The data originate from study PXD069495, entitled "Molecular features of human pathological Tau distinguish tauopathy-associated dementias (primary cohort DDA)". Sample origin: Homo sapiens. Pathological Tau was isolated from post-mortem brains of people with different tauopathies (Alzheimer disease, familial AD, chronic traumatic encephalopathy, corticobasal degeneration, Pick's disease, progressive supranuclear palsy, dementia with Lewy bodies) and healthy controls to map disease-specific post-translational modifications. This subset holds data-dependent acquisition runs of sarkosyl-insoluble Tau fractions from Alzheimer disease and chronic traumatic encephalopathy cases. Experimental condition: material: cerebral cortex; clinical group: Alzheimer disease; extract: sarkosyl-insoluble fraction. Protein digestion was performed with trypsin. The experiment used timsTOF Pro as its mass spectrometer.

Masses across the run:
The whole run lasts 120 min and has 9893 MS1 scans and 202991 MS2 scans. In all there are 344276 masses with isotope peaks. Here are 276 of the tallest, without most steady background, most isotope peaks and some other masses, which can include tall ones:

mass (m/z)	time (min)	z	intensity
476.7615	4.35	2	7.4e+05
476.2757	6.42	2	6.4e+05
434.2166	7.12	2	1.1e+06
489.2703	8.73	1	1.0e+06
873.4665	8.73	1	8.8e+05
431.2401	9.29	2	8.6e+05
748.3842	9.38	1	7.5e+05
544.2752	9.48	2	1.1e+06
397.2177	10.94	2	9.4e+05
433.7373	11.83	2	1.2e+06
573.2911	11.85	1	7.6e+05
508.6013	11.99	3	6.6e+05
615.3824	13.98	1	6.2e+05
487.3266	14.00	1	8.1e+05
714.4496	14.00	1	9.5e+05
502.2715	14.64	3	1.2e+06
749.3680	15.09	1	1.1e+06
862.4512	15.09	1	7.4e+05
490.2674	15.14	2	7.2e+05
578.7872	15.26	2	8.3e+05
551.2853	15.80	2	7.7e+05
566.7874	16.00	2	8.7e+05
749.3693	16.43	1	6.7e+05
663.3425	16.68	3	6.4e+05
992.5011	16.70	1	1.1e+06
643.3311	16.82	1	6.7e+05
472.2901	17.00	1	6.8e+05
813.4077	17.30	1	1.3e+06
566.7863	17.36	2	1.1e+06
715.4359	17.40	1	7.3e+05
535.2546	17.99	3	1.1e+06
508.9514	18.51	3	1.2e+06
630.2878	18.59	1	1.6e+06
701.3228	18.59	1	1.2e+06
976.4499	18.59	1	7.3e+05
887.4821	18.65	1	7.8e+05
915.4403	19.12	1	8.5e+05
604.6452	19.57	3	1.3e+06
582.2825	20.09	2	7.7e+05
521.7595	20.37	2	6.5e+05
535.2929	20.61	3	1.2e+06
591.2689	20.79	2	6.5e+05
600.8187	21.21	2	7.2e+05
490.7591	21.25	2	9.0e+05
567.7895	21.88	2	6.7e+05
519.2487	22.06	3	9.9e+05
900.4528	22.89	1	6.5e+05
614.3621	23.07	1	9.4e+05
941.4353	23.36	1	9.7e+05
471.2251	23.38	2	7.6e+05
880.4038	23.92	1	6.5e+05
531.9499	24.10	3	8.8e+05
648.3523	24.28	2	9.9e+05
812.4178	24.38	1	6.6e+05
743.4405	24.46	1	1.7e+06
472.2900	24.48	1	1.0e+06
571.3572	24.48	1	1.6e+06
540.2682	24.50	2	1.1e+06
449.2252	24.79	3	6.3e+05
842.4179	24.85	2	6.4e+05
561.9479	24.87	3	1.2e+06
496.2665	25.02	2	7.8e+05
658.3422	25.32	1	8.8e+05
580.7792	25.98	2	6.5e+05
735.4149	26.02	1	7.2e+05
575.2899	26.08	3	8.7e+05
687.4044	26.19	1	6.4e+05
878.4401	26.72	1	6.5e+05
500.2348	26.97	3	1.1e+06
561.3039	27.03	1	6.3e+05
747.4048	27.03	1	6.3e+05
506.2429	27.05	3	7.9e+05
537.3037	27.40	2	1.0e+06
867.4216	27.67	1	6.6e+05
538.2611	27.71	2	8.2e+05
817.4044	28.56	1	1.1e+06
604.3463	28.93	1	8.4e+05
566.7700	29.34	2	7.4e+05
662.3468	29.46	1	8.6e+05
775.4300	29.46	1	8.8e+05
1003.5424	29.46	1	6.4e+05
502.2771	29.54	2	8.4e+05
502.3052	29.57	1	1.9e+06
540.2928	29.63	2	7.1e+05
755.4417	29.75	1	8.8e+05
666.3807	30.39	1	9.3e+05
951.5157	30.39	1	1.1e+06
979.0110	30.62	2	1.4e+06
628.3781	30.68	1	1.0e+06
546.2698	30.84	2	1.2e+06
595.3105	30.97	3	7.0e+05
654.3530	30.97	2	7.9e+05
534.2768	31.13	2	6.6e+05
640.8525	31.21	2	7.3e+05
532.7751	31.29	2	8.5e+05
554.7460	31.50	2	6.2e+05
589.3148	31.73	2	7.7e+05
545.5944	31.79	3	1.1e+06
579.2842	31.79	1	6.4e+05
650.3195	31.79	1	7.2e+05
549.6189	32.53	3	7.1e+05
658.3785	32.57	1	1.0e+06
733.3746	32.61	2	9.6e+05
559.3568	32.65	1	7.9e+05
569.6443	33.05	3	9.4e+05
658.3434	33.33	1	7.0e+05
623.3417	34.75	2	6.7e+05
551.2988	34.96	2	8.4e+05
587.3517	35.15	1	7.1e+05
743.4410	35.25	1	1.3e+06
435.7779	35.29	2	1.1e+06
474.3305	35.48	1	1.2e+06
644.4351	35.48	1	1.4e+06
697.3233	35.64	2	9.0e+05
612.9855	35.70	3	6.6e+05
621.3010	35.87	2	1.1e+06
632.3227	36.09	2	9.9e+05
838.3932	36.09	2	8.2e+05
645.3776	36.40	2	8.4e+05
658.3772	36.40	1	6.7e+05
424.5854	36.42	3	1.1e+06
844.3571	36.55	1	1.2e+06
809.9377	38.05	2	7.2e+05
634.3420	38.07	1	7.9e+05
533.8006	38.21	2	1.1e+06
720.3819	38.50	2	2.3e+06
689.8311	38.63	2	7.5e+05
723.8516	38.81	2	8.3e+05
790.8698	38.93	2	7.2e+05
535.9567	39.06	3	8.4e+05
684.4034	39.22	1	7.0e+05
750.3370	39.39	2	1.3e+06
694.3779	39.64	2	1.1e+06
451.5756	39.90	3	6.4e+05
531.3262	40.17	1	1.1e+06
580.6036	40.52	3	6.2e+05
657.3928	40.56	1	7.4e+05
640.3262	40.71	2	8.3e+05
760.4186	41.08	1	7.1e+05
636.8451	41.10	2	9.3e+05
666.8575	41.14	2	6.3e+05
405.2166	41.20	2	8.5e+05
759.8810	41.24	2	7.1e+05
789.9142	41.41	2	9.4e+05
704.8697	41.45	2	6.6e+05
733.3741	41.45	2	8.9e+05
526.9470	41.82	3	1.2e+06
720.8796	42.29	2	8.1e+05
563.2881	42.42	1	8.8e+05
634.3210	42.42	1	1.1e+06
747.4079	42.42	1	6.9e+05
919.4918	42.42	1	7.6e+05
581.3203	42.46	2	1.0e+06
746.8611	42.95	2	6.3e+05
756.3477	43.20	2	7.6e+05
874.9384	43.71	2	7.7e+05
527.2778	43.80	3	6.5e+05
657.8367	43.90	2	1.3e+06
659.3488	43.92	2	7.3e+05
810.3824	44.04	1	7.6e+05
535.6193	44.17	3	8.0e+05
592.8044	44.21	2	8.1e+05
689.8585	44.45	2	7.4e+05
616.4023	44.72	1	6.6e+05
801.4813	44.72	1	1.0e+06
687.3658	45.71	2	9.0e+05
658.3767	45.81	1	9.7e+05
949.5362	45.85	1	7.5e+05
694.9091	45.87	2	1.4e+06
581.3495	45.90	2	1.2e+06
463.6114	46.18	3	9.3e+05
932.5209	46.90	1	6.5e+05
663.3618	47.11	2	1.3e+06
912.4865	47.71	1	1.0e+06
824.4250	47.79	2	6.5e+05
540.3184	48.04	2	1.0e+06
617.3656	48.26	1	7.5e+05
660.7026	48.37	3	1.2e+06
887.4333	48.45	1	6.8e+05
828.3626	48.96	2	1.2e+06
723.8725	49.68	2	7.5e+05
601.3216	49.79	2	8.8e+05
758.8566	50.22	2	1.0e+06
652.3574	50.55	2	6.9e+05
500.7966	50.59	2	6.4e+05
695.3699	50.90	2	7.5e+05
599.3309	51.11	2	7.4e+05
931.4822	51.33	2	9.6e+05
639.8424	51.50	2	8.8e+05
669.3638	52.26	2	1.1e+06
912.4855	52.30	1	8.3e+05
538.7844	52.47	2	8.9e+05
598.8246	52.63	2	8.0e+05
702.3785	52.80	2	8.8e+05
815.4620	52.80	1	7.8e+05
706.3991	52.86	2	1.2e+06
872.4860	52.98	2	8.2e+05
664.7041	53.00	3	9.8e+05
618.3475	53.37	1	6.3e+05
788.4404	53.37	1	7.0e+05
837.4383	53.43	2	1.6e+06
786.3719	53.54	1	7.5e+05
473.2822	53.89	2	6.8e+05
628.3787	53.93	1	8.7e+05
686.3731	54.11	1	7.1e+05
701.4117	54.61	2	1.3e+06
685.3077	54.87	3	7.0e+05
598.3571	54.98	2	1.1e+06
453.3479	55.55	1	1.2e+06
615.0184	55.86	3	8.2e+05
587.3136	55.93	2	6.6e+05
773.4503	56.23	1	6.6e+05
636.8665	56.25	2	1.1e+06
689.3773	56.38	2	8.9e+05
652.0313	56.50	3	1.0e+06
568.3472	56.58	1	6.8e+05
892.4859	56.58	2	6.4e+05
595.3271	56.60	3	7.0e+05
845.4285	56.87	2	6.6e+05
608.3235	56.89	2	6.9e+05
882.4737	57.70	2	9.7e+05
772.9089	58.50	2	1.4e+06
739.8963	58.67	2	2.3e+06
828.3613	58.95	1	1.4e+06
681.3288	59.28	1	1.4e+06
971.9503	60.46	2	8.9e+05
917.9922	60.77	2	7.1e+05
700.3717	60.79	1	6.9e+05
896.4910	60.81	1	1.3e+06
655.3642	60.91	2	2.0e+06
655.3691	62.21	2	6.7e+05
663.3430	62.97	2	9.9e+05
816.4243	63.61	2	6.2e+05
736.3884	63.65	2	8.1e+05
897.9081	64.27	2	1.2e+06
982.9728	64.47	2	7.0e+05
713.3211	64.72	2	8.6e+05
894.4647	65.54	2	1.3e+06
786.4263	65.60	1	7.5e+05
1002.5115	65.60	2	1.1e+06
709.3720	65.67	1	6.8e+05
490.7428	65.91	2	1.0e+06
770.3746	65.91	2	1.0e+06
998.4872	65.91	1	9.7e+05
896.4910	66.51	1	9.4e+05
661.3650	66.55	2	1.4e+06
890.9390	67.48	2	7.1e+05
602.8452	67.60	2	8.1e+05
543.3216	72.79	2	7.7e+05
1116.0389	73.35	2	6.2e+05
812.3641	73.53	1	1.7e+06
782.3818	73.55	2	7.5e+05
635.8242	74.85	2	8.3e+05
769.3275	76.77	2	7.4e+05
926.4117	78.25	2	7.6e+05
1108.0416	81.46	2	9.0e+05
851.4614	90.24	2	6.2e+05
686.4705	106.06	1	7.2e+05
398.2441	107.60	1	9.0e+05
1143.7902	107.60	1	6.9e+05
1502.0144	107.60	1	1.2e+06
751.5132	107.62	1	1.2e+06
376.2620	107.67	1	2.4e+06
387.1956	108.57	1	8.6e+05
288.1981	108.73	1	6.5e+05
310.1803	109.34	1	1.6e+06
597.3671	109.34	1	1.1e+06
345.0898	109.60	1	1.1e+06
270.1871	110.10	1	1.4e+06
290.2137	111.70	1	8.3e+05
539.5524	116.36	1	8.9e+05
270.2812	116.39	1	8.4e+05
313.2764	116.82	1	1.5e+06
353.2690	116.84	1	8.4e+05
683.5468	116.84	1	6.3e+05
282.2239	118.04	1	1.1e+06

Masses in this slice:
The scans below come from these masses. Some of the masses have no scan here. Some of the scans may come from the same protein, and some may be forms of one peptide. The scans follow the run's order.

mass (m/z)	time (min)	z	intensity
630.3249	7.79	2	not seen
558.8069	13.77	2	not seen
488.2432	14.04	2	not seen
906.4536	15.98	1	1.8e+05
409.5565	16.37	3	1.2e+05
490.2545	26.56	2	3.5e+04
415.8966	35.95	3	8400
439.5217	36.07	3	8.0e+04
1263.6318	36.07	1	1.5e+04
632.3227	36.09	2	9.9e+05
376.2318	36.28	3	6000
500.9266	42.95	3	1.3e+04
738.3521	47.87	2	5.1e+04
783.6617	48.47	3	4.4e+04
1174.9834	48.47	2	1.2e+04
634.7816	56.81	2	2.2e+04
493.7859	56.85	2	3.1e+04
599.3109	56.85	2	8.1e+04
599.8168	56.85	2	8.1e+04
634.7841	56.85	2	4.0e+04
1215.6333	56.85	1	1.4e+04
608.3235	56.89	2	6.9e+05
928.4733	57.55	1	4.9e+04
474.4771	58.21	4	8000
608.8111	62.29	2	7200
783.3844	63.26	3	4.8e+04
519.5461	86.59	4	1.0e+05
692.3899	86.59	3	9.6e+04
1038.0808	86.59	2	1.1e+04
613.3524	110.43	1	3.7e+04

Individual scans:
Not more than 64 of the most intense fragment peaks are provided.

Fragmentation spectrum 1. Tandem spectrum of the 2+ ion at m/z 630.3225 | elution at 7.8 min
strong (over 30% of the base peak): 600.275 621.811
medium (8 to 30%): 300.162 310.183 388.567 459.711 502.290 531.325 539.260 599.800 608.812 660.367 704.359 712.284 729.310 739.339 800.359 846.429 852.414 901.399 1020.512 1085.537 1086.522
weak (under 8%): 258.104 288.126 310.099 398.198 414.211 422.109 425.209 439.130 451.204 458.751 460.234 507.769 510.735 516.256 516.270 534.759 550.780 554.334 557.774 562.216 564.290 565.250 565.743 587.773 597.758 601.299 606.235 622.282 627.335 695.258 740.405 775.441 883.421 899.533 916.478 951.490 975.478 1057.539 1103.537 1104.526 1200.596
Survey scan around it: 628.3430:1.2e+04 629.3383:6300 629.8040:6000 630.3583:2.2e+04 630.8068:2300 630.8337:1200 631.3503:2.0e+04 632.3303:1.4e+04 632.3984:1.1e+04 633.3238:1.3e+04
Top hit: RQEADEATLAR
Est. probability: 0.99
Fragment assignments: 414.211 (b3) | 451.204 (b8 2+) | 531.325 (y5) | 534.759 (b10-NH3 2+) | 600.275 (b5) | 621.811 (p-NH3 2+) | 660.367 (y6) | 712.284 (b6-NH3) | 729.310 (b6) | 800.359 (b7) | 846.429 (y8) | 901.399 (b8) | 975.478 (y9) | 1085.537 (b10) | 1086.522 (y10-NH3) | 1103.537 (y10)

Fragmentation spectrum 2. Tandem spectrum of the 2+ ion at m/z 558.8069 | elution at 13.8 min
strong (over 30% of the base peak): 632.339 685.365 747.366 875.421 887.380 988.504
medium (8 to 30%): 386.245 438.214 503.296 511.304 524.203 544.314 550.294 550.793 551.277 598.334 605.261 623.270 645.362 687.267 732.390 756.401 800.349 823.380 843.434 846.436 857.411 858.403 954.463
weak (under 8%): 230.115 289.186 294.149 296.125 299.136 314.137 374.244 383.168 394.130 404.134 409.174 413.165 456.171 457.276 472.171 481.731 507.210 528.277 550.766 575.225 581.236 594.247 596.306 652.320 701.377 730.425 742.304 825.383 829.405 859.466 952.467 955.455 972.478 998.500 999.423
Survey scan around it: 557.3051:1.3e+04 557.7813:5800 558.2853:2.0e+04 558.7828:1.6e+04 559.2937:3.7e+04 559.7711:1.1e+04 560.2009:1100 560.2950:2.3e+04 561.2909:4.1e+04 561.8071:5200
Top hit: KLQDETNLR
Est. probability: 0.99
Fragment assignments: 438.214 (y7 2+) | 503.296 (y4) | 550.294 (p-NH3 2+) | 596.306 (b5-H2O) | 632.339 (y5) | 747.366 (y6) | 829.405 (b7) | 857.411 (y7-H2O) | 858.403 (y7-NH3) | 875.421 (y7) | 988.504 (y8)

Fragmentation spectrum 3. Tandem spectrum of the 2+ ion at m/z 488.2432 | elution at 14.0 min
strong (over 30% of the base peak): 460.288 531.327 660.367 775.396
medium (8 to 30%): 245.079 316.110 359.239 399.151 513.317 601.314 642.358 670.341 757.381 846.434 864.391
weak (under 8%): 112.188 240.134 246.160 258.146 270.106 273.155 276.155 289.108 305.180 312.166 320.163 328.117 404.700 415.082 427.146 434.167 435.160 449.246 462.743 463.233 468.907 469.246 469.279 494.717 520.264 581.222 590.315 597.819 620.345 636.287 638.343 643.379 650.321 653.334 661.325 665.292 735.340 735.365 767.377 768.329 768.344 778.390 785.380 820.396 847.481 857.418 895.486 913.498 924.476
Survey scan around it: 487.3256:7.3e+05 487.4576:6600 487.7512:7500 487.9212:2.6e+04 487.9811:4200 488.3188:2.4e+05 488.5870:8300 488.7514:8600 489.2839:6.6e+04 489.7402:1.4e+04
Relative to scan 1, the neutral mass is about 284.16 Da lighter. Recurring here: that scan's y5, y6 and y8. Shifted by that mass: scan 1's b5 to 316.110 (b3 here).
Top hit: EADEATLAR
Est. probability: 0.99
Fragment assignments: 245.079 (internal DE) | 246.160 (y2) | 316.110 (b3) | 359.239 (y3) | 427.146 (b4-H2O) | 460.288 (y4) | 513.317 (y5-H2O) | 531.327 (y5) | 642.358 (y6-H2O) | 660.367 (y6) | 757.381 (y7-H2O) | 775.396 (y7) | 846.434 (y8)

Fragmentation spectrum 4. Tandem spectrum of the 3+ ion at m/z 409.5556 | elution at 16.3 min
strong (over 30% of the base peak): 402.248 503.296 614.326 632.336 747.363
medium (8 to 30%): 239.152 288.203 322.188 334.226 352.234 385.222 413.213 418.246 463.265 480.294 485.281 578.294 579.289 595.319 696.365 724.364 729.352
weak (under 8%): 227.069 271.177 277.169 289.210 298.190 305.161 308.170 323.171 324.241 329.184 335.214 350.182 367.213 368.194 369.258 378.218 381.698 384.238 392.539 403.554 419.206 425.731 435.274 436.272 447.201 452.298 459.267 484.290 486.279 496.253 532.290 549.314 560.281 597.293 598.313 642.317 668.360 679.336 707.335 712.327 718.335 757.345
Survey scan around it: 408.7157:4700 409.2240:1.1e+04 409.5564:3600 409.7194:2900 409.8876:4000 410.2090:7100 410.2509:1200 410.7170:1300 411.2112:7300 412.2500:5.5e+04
Top hit: unassigned

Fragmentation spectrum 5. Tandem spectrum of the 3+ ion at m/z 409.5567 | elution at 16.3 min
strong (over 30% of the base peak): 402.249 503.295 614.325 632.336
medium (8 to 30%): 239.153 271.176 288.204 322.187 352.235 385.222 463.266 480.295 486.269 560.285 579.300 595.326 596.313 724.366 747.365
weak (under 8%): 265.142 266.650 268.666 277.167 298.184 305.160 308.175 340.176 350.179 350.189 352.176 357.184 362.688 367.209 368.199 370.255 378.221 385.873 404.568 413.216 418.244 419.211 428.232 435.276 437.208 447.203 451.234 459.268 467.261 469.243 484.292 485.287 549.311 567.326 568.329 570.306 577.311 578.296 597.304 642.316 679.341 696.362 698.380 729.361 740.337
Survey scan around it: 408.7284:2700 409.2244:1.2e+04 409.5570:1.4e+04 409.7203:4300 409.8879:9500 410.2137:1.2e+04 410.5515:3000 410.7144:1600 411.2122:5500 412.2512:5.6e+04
Top hit: no peptide assigned

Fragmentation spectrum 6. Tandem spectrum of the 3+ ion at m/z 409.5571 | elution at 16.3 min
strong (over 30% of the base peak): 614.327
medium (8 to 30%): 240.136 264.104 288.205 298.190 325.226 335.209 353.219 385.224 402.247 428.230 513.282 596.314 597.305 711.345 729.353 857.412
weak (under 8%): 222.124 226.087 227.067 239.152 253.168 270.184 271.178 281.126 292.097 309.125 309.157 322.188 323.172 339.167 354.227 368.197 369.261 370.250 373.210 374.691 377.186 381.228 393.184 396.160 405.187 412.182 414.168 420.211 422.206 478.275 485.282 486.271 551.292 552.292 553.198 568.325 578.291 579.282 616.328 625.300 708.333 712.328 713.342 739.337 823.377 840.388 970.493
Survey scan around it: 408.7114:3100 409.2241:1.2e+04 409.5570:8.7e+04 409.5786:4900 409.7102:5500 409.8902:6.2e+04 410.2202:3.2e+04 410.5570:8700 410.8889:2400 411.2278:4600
Top hit: QKLQDET(-18.01)NLR
Est. probability: 0.65
Close rivals: QKLQDE(-18.01)TNLR, probability 0.20
Fragment assignments under the best match: 239.152 (b2-H2O) | 240.136 (b2-NH3) | 271.178 (y2-NH3) | 288.205 (y2) | 353.219 (b3-NH3) | 370.250 (b3) | 385.224 (y3-NH3) | 402.247 (y3) | 420.211 (y7-H2O 2+) | 485.282 (y4) | 596.314 (b5-NH3) | 597.305 (y5-NH3) | 614.327 (y5) | 711.345 (y6-H2O) | 712.328 (y6-NH3) | 729.353 (y6) | 840.388 (y7-NH3) | 857.412 (y7) | 970.493 (y8)

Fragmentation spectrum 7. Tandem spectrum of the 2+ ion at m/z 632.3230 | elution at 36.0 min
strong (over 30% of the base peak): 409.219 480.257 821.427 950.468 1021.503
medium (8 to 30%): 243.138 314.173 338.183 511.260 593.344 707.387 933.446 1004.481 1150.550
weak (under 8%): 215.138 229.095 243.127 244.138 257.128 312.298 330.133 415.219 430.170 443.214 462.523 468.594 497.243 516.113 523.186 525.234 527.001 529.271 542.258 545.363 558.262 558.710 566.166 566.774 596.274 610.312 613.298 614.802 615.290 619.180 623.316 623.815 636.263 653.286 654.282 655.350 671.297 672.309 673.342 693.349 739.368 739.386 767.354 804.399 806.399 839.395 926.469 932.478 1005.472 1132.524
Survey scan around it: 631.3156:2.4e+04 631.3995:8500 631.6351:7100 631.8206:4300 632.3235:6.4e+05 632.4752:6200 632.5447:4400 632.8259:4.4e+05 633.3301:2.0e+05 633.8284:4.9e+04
Top hit: LEAENNLAAYR
Est. probability: 0.99
Fragment assignments: 215.138 (a2) | 229.095 (internal NN) | 243.138 (b2) | 314.173 (b3) | 338.183 (y2) | 409.219 (y3) | 415.219 (a4) | 443.214 (b4) | 480.257 (y4) | 511.260 (y9 2+) | 566.774 (y10-H2O 2+) | 593.344 (y5) | 623.316 (p-H2O 2+) | 623.815 (p-NH3 2+) | 653.286 (b6-H2O) | 654.282 (b6-NH3) | 671.297 (b6) | 707.387 (y6) | 767.354 (b7-NH3) | 804.399 (y7-NH3) | 821.427 (y7) | 926.469 (b9) | 933.446 (y8-NH3) | 950.468 (y8) | 1004.481 (y9-NH3) | 1021.503 (y9) | 1132.524 (y10-H2O) | 1150.550 (y10)

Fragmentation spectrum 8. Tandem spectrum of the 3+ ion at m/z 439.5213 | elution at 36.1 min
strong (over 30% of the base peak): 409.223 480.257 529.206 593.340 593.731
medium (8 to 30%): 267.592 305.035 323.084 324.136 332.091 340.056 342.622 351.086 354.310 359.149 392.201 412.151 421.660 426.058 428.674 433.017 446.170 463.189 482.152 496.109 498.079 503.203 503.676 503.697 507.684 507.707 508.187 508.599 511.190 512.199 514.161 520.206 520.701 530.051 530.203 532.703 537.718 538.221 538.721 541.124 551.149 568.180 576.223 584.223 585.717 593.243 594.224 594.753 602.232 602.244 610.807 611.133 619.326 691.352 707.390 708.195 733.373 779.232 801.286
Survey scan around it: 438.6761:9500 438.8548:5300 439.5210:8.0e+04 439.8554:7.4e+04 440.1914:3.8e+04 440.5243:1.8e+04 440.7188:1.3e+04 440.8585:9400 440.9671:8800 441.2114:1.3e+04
Relative to scan 7, this peptide measures about 52.91 Da heavier. Recurring here: scan 7's y3, y4, y5 and y6. Moved by the same mass, divided by the ion's charge: scan 7's y9 2+ to 537.718.
Top hit: LEAENNLAAYR with an iron(III) ion in place of three protons (+52.911 Da); the site is not settled
Est. probability: 0.90
Fragment assignments: 409.223 (y3) | 480.257 (y4) | 529.206 (y9-NH3 2+) | 537.718 (y9 2+) | 593.340 (y5) | 593.731 (y10-NH3 2+) | 602.232 (y10 2+) | 707.390 (y6)

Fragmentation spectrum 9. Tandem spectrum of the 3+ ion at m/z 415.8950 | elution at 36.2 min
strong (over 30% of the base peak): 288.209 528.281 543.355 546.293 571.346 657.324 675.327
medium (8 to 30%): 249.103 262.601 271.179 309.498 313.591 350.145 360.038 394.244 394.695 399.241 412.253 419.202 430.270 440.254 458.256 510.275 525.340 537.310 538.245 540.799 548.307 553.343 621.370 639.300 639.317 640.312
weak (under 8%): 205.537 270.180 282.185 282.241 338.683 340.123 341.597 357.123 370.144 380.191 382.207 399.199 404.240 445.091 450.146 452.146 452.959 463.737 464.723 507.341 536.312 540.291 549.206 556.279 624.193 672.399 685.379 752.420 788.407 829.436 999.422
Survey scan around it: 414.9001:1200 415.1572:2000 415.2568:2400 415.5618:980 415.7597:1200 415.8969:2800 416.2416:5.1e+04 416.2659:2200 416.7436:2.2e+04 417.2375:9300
Top hit: KIESLEEEIR
Est. probability: 0.99
Fragment assignments: 271.179 (y2-NH3) | 288.209 (y2) | 399.241 (y3-H2O) | 430.270 (a4) | 440.254 (b4-H2O) | 458.256 (b4) | 528.281 (y4-H2O) | 543.355 (a5) | 546.293 (y4) | 553.343 (b5-H2O) | 571.346 (b5) | 657.324 (y5-H2O) | 675.327 (y5) | 788.407 (y6) | 829.436 (b7)

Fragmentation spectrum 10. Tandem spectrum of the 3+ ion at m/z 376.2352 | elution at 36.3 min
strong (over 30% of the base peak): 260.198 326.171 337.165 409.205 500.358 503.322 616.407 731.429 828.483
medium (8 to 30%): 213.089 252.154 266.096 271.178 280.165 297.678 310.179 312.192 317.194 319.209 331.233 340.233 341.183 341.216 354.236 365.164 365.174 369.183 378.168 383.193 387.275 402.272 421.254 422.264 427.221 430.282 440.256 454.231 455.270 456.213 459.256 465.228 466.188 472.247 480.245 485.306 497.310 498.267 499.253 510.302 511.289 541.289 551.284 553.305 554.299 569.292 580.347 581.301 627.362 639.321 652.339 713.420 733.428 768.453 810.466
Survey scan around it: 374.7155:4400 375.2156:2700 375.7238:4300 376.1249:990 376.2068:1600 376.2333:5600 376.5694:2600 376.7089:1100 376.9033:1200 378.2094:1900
Top hit: VAKPDLTAALK
Est. probability: 0.99
Fragment assignments: 260.198 (y2) | 326.171 (internal PDL) | 331.233 (y3) | 341.183 (internal KPD) | 402.272 (y4) | 427.221 (internal PDLT) | 485.306 (y5-H2O) | 503.322 (y5) | 511.289 (b5) | 569.292 (internal PDLTAA) | 616.407 (y6) | 713.420 (y7-H2O) | 731.429 (y7) | 810.466 (y8-H2O) | 828.483 (y8)

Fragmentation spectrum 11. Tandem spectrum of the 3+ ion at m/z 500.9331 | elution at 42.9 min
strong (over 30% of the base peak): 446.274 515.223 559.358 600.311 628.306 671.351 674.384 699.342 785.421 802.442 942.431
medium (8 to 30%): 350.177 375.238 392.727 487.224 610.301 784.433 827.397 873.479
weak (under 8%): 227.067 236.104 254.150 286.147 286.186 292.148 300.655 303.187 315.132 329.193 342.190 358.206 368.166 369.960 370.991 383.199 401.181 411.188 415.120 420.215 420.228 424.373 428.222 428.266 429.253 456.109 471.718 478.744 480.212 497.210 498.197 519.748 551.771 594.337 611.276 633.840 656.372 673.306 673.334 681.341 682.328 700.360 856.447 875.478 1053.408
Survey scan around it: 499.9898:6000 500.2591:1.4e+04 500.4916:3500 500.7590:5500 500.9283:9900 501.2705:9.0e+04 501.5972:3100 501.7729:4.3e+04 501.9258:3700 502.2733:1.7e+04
Top hit: ERDNLAQDLATVR
Est. probability: 0.99
Fragment assignments: 315.132 (internal AQD) | 350.177 (b6 2+) | 358.206 (y3-NH3) | 375.238 (y3) | 401.181 (b3) | 428.266 (y4-H2O) | 429.253 (y4-NH3) | 446.274 (y4) | 471.718 (b8 2+) | 487.224 (a4) | 497.210 (b4-H2O) | 498.197 (b4-NH3) | 515.223 (b4) | 519.748 (b9-NH3 2+) | 559.358 (y5) | 600.311 (a5) | 610.301 (b5-H2O) | 611.276 (b5-NH3) | 628.306 (b5) | 656.372 (y6-H2O) | 671.351 (a6) | 674.384 (y6) | 681.341 (b6-H2O) | 699.342 (b6) | 784.433 (y7-H2O) | 785.421 (y7-NH3) | 802.442 (y7) | 827.397 (b7) | 856.447 (y8-NH3) | 873.479 (y8) | 942.431 (b8)

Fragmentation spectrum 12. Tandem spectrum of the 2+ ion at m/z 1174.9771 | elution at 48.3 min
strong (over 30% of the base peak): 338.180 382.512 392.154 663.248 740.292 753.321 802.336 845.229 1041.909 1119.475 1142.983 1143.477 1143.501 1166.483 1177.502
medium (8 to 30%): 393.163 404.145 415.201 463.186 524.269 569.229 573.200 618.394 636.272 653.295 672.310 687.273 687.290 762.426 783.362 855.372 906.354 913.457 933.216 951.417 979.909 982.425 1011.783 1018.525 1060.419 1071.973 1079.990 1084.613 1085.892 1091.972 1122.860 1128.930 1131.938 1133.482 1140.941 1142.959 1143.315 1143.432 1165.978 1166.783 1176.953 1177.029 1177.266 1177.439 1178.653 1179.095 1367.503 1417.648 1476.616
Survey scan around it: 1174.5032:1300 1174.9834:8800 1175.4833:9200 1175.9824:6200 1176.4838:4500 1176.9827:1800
Top hit: TQYEAM(+15.99)ASSNMHEAEEWYR
Est. probability: 0.85
Close rivals: TQYEAMASSNM(+15.99)HEAEEWYR, probability 0.05
Fragment assignments under the best match: 338.180 (y2) | 524.269 (y3) | 636.272 (y4-NH3) | 653.295 (y4) | 740.292 (b6) | 982.425 (y7) | 1060.419 (y17 2+) | 1119.475 (y8) | 1165.978 (p-H2O 2+) | 1166.483 (p-NH3 2+) | 1367.503 (b12)

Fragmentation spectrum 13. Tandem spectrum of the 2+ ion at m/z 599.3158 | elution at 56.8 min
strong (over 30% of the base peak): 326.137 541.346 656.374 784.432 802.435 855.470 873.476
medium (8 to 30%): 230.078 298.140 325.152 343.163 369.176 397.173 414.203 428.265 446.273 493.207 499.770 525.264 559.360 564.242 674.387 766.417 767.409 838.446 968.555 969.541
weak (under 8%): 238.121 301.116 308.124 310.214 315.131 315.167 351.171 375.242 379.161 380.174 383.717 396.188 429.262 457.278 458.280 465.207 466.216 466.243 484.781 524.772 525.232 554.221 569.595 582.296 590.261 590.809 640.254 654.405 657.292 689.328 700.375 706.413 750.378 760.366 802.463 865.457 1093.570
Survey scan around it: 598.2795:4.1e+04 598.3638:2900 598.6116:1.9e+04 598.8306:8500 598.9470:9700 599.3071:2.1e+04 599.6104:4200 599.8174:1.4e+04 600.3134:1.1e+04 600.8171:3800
Top hit: unassigned

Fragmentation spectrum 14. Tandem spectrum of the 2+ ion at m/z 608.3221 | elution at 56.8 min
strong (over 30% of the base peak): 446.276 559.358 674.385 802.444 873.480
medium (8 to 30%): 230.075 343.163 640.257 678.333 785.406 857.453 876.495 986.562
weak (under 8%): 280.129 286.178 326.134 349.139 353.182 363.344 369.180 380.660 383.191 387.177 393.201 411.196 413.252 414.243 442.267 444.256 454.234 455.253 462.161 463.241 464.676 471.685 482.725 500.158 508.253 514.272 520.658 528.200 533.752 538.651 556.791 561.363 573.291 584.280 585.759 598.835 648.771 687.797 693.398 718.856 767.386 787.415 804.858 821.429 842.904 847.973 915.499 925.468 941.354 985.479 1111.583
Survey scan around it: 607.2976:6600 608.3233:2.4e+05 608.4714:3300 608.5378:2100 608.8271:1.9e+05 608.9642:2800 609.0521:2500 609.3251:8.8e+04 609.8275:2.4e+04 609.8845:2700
Relative to scan 11, the neutral mass is about 285.15 Da lighter. Recurring here: scan 11's y4, y5, y6, y7 and y8. Moved by the same mass: that scan's b4 to 230.075 (b2 here), b5 to 343.163 (b3 here).
Top hit: DNLAQDLATVR
Est. probability: 0.99
Fragment assignments: 230.075 (b2) | 286.178 (internal LAT) | 326.134 (b3-NH3) | 343.163 (b3) | 446.276 (y4) | 559.358 (y5) | 640.257 (b6-NH3) | 674.385 (y6) | 802.444 (y7) | 873.480 (y8) | 986.562 (y9)

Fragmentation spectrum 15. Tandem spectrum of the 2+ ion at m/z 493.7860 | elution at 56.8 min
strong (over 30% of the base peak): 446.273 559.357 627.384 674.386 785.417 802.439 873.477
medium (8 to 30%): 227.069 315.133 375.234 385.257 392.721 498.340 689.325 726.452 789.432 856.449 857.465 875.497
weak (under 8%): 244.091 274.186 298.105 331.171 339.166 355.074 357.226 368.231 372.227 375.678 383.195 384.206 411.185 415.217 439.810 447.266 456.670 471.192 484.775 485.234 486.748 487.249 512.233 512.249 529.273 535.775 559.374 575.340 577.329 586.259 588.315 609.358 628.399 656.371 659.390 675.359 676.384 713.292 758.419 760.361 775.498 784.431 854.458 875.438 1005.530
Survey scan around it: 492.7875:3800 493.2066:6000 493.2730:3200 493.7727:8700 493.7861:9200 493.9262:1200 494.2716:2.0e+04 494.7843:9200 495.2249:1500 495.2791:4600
Relative to scan 14, the neutral mass is about 229.07 Da lighter. Shared peaks include scan 14's y4, y5, y6, y7 and y8.
Top hit: LAQDLATVR
Est. probability: 0.99
Fragment assignments: 244.091 (internal QD) | 274.186 (y2) | 357.226 (y3-H2O) | 375.234 (y3) | 392.721 (y7-H2O 2+) | 411.185 (b4-NH3) | 446.273 (y4) | 484.775 (p-H2O 2+) | 559.357 (y5) | 656.371 (y6-H2O) | 674.386 (y6) | 784.431 (y7-H2O) | 785.417 (y7-NH3) | 802.439 (y7) | 856.449 (y8-NH3) | 873.477 (y8)

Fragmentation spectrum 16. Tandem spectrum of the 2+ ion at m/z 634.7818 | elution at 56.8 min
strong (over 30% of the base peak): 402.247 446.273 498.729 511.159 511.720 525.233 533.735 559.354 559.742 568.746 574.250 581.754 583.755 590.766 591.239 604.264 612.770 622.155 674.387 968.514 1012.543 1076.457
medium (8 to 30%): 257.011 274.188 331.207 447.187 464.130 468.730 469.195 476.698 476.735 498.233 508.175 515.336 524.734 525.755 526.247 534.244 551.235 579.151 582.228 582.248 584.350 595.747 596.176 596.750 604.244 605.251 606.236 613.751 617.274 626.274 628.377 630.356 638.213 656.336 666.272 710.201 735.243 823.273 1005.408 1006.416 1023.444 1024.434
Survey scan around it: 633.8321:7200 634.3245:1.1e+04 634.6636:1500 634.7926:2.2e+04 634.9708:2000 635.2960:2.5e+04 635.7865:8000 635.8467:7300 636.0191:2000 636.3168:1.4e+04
Top hit: DNLAQDLATVR + an iron(III) ion in place of three protons (+52.911 Da) (site open)
Est. probability: 0.35
Fragment assignments: 274.188 (y2) | 446.273 (y4) | 559.354 (y5) | 626.274 (p-NH3 2+) | 674.387 (y6) | 710.201 (b6) | 823.273 (b7)

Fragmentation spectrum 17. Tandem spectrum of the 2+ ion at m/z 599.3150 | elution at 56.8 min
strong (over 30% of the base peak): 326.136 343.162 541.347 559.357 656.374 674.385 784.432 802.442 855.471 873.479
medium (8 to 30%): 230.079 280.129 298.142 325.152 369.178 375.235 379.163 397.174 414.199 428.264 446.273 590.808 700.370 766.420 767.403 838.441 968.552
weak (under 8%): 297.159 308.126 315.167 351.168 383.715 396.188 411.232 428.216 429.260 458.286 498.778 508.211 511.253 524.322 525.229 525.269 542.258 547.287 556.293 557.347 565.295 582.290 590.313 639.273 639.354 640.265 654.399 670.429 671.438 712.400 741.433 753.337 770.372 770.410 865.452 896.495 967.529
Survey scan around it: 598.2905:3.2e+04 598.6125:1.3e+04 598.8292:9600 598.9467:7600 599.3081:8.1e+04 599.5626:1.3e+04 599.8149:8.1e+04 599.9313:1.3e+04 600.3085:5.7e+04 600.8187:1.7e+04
Top hit: unassigned

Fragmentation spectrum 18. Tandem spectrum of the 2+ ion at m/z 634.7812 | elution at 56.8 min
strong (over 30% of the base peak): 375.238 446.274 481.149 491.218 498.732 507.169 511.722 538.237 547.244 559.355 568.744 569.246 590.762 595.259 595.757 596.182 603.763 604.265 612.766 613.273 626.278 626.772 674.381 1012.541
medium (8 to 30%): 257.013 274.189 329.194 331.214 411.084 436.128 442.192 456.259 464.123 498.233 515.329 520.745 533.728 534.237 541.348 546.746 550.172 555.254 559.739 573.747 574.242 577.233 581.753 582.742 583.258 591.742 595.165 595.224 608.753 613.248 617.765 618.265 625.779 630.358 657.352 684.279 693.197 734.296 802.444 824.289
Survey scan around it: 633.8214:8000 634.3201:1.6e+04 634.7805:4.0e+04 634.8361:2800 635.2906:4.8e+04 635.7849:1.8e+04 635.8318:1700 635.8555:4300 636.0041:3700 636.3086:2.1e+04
Compared with scan 14, this peptide measures about 52.92 Da heavier. The peaks in common include scan 14's y4, y5, y6 and y7.
Top hit: DNLAQDLATVR with an iron(III) ion in place of three protons (+52.911 Da); the site is not settled
Est. probability: 0.90
Fragment assignments: 274.189 (y2) | 375.238 (y3) | 446.274 (y4) | 541.348 (y5-H2O) | 559.355 (y5) | 595.165 (b5) | 625.779 (p-H2O 2+) | 657.352 (y6-NH3) | 674.381 (y6) | 802.444 (y7)

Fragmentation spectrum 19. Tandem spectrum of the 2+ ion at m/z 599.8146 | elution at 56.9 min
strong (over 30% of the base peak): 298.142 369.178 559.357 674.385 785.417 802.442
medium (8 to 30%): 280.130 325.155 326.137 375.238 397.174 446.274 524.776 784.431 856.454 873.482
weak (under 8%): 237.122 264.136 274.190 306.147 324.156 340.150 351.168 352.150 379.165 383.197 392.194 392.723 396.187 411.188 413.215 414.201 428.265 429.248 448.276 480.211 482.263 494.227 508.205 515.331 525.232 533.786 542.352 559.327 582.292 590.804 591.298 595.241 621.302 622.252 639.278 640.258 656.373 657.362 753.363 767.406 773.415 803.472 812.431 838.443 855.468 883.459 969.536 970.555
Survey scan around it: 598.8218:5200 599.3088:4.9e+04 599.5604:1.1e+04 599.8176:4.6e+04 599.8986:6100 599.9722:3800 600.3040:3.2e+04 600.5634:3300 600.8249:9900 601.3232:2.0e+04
Against scan 14, the neutral mass is about 17.01 Da lighter. The peaks in common include scan 14's y4, y5, y6, y7 and y8.
Top hit: DN(-17.03)LAQDLATVR
Est. probability: 0.70
Fragment assignments: 274.190 (y2) | 298.142 (a3) | 326.137 (b3) | 369.178 (a4) | 375.238 (y3) | 379.165 (b4-H2O) | 392.723 (y7-H2O 2+) | 397.174 (b4) | 428.265 (y4-H2O) | 429.248 (y4-NH3) | 446.274 (y4) | 508.205 (b5-NH3) | 525.232 (b5) | 533.786 (y10-NH3 2+) | 559.357 (y5) | 590.804 (p-H2O 2+) | 591.298 (p-NH3 2+) | 622.252 (b6-H2O) | 640.258 (b6) | 656.373 (y6-H2O) | 657.362 (y6-NH3) | 674.385 (y6) | 784.431 (y7-H2O) | 785.417 (y7-NH3) | 802.442 (y7) | 855.468 (y8-H2O) | 856.454 (y8-NH3) | 873.482 (y8) | 969.536 (y9-NH3)

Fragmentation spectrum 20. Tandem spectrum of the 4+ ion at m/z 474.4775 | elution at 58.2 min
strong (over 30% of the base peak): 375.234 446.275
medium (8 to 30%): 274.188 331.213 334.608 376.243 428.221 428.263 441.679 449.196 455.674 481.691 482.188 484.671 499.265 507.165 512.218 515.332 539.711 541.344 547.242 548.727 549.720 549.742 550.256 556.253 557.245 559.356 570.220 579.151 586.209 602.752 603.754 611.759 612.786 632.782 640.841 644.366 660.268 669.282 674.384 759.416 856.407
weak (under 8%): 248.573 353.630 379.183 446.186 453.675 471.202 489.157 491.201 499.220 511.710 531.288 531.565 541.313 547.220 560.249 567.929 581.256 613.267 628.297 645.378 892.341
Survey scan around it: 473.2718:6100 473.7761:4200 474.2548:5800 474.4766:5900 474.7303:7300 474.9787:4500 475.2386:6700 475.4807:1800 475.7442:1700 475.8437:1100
Top hit: LEVERDNLAQDLATVR, carrying an iron(III) ion in place of three protons (+52.911 Da) at an undetermined site
Est. probability: 0.40
Fragment assignments: 274.188 (y2) | 375.234 (y3) | 428.263 (y4-H2O) | 446.275 (y4) | 499.265 (internal RDNL) | 511.710 (b8 2+) | 541.344 (y5-H2O) | 547.220 (b9 2+) | 559.356 (y5) | 602.752 (b10-NH3 2+) | 660.268 (b11-NH3 2+) | 674.384 (y6)

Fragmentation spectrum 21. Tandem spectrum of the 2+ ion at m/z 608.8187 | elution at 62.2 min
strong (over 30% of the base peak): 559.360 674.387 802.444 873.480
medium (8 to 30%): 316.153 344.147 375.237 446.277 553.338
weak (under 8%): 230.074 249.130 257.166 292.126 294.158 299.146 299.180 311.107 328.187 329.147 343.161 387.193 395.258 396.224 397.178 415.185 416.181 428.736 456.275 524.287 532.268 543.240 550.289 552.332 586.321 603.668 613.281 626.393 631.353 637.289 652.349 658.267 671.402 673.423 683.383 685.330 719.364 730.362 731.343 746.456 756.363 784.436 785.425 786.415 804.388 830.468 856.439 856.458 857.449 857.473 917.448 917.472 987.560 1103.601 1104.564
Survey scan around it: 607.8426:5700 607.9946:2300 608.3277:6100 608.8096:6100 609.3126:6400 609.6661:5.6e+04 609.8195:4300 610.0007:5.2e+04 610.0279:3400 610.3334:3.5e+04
Compared with scan 14, the neutral mass is about 0.99 Da heavier. Recurring here: scan 14's y4, y5, y6, y7 and y8. Shifted by that mass: scan 14's b3 to 344.147.
Top hit: DN(+0.98)LAQDLATVR
Est. probability: 0.80
Fragment assignments: 257.166 (y2-NH3) | 316.153 (a3) | 344.147 (b3) | 375.237 (y3) | 397.178 (b4-H2O) | 415.185 (b4) | 428.736 (y8-NH3 2+) | 446.277 (y4) | 543.240 (b5) | 559.360 (y5) | 658.267 (b6) | 674.387 (y6) | 784.436 (y7-H2O) | 785.425 (y7-NH3) | 802.444 (y7) | 856.458 (y8-NH3) | 873.480 (y8)

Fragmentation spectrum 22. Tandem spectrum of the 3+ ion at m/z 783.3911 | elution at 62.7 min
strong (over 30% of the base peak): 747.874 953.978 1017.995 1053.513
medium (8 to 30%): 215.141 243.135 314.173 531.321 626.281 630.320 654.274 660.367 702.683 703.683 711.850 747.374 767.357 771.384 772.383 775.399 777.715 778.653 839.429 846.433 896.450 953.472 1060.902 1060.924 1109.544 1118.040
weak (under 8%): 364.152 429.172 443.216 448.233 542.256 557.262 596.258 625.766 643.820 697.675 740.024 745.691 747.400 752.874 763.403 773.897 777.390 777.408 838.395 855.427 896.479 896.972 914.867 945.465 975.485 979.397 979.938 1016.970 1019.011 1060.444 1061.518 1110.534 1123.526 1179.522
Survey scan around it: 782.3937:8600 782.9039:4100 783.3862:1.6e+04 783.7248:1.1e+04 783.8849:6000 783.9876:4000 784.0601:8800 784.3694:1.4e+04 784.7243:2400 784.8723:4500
Compared with scan 7, this peptide measures about 1084.52 Da heavier. The peaks in common include scan 7's b2, b3 and b4. Shifted by that mass, divided by the ion's charge: scan 7's y9 2+ to 1053.513 (y19 2+ here).
Top hit: LEAENNLAAYRQEADEATLAR
Est. probability: 0.99
Fragment assignments: 215.141 (a2) | 243.135 (b2) | 314.173 (b3) | 429.172 (internal AENN) | 443.216 (b4) | 448.233 (internal YRQ) | 531.321 (y5) | 557.262 (b5) | 630.320 (y11 2+) | 654.274 (b6-NH3) | 660.367 (y6) | 702.683 (y19 3+) | 711.850 (y12 2+) | 745.691 (y20 3+) | 747.374 (y13 2+) | 747.874 (y13 2+ M+1) | 767.357 (b7-NH3) | 773.897 (y14-H2O 2+) | 775.399 (y7) | 777.390 (p-H2O 3+) | 777.715 (p-NH3 3+) | 838.395 (b8-NH3) | 839.429 (y15 2+) | 846.433 (y8) | 855.427 (b8) | 896.450 (y16 2+) | 953.472 (y17 2+) | 953.978 (y17 2+ M+1) | 975.485 (y9) | 1017.995 (y18 2+) | 1053.513 (y19 2+) | 1109.544 (y20-NH3 2+) | 1118.040 (y20 2+)

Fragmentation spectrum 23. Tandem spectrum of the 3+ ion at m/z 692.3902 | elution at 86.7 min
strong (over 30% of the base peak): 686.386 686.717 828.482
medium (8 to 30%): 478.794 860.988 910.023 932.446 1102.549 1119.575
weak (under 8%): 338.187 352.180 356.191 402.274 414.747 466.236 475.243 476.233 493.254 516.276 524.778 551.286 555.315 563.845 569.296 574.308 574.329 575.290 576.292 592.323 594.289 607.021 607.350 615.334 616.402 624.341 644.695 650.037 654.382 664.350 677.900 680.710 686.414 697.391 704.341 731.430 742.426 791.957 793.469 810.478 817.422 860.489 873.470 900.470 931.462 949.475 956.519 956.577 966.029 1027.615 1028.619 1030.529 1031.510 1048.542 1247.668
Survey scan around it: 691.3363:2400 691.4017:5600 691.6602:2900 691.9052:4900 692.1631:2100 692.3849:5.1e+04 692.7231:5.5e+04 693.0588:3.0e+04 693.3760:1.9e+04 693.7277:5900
Relative to scan 10, the neutral mass is about 948.47 Da heavier. The peaks in common include scan 10's y4, y6, y7 and y8.
Top hit: QQVHVELDVAKPDLTAALK
Est. probability: 0.99
Fragment assignments: 338.187 (b3-H2O) | 352.180 (b6-H2O 2+) | 356.191 (b3) | 402.274 (y4) | 414.747 (y8 2+) | 466.236 (b8-H2O 2+) | 475.243 (b8 2+) | 476.233 (b4-NH3) | 478.794 (y9 2+) | 493.254 (b4) | 524.778 (b9 2+) | 551.286 (b10-H2O 2+) | 563.845 (y11 2+) | 569.296 (internal PDLTAA) | 574.308 (b5-H2O) | 575.290 (b5-NH3) | 592.323 (b5) | 615.334 (b11-H2O 2+) | 616.402 (y6) | 624.341 (b11 2+) | 664.350 (b12-NH3 2+) | 677.900 (y13 2+) | 686.386 (p-H2O 3+) | 686.717 (p-NH3 3+) | 704.341 (b6-NH3) | 731.430 (y7) | 742.426 (y14 2+) | 791.957 (y15 2+) | 810.478 (y8-H2O) | 817.422 (b7-NH3) | 828.482 (y8) | 860.489 (y16 2+) | 910.023 (y17 2+) | 931.462 (b8-H2O) | 932.446 (b8-NH3) | 949.475 (b8) | 956.519 (b18-NH3 2+) | 956.577 (y9) | 1027.615 (y10) | 1028.619 (y10 M+1) | 1030.529 (b9-H2O) | 1031.510 (b9-NH3) | 1048.542 (b9) | 1102.549 (b10-NH3) | 1119.575 (b10) | 1247.668 (b11)

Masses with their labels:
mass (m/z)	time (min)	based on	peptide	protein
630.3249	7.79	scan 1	RQEADEATLAR	GFAP
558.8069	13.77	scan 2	KLQDETNLR	GFAP
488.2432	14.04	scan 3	EADEATLAR	GFAP
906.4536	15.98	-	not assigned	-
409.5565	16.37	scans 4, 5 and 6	QKLQDET(-18.01)NLR (site uncertain)	GFAP
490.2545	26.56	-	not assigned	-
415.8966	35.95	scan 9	KIESLEEEIR	GFAP
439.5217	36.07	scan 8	LEAENNLAAYR with an iron(III) ion in place of three protons (+52.911 Da) (unlocalised)	GFAP
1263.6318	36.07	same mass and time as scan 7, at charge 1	LEAENNLAAYR	GFAP
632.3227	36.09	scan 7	LEAENNLAAYR	GFAP
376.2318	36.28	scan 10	VAKPDLTAALK	GFAP
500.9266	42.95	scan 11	ERDNLAQDLATVR	GFAP
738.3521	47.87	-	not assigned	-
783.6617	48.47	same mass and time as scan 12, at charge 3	TQYEAM(+15.99)ASSNMHEAEEWYR (site uncertain)	GFAP
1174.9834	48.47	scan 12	TQYEAM(+15.99)ASSNMHEAEEWYR (site uncertain)	GFAP
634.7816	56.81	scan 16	DNLAQDLATVR and an iron(III) ion in place of three protons (+52.911 Da), position not fixed by the fragments (only a guess)	GFAP, if the peptide is right
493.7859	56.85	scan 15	LAQDLATVR	GFAP
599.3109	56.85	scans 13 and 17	not assigned	-
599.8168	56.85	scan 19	DN(-17.03)LAQDLATVR (uncertain)	GFAP, if the peptide is right
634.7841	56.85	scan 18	DNLAQDLATVR with an iron(III) ion in place of three protons (+52.911 Da); the site is not settled	GFAP
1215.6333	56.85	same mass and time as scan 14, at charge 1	DNLAQDLATVR	GFAP
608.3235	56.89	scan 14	DNLAQDLATVR	GFAP
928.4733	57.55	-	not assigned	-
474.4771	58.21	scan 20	LEVERDNLAQDLATVR and an iron(III) ion in place of three protons (+52.911 Da), position not fixed by the fragments (only a guess)	GFAP, if the peptide is right
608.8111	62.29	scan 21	DN(+0.98)LAQDLATVR (uncertain)	GFAP, if the peptide is right
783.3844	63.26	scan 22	LEAENNLAAYRQEADEATLAR	GFAP
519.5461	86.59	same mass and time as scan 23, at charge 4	QQVHVELDVAKPDLTAALK	GFAP
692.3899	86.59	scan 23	QQVHVELDVAKPDLTAALK	GFAP
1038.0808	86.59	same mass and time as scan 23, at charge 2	QQVHVELDVAKPDLTAALK	GFAP
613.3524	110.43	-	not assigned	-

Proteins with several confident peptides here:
- Scans 1, 2, 3, 6, 7, 8, 9, 10, 11, 12, 14, 15, 18, 22 and 23: 13 peptides of Glial fibrillary acidic protein (GFAP, P14136). These scans cover residues 140-183, 189-198, 218-236 and 240-258 of its 432 residues. Scans 16, 19, 20 and 21 may belong here too.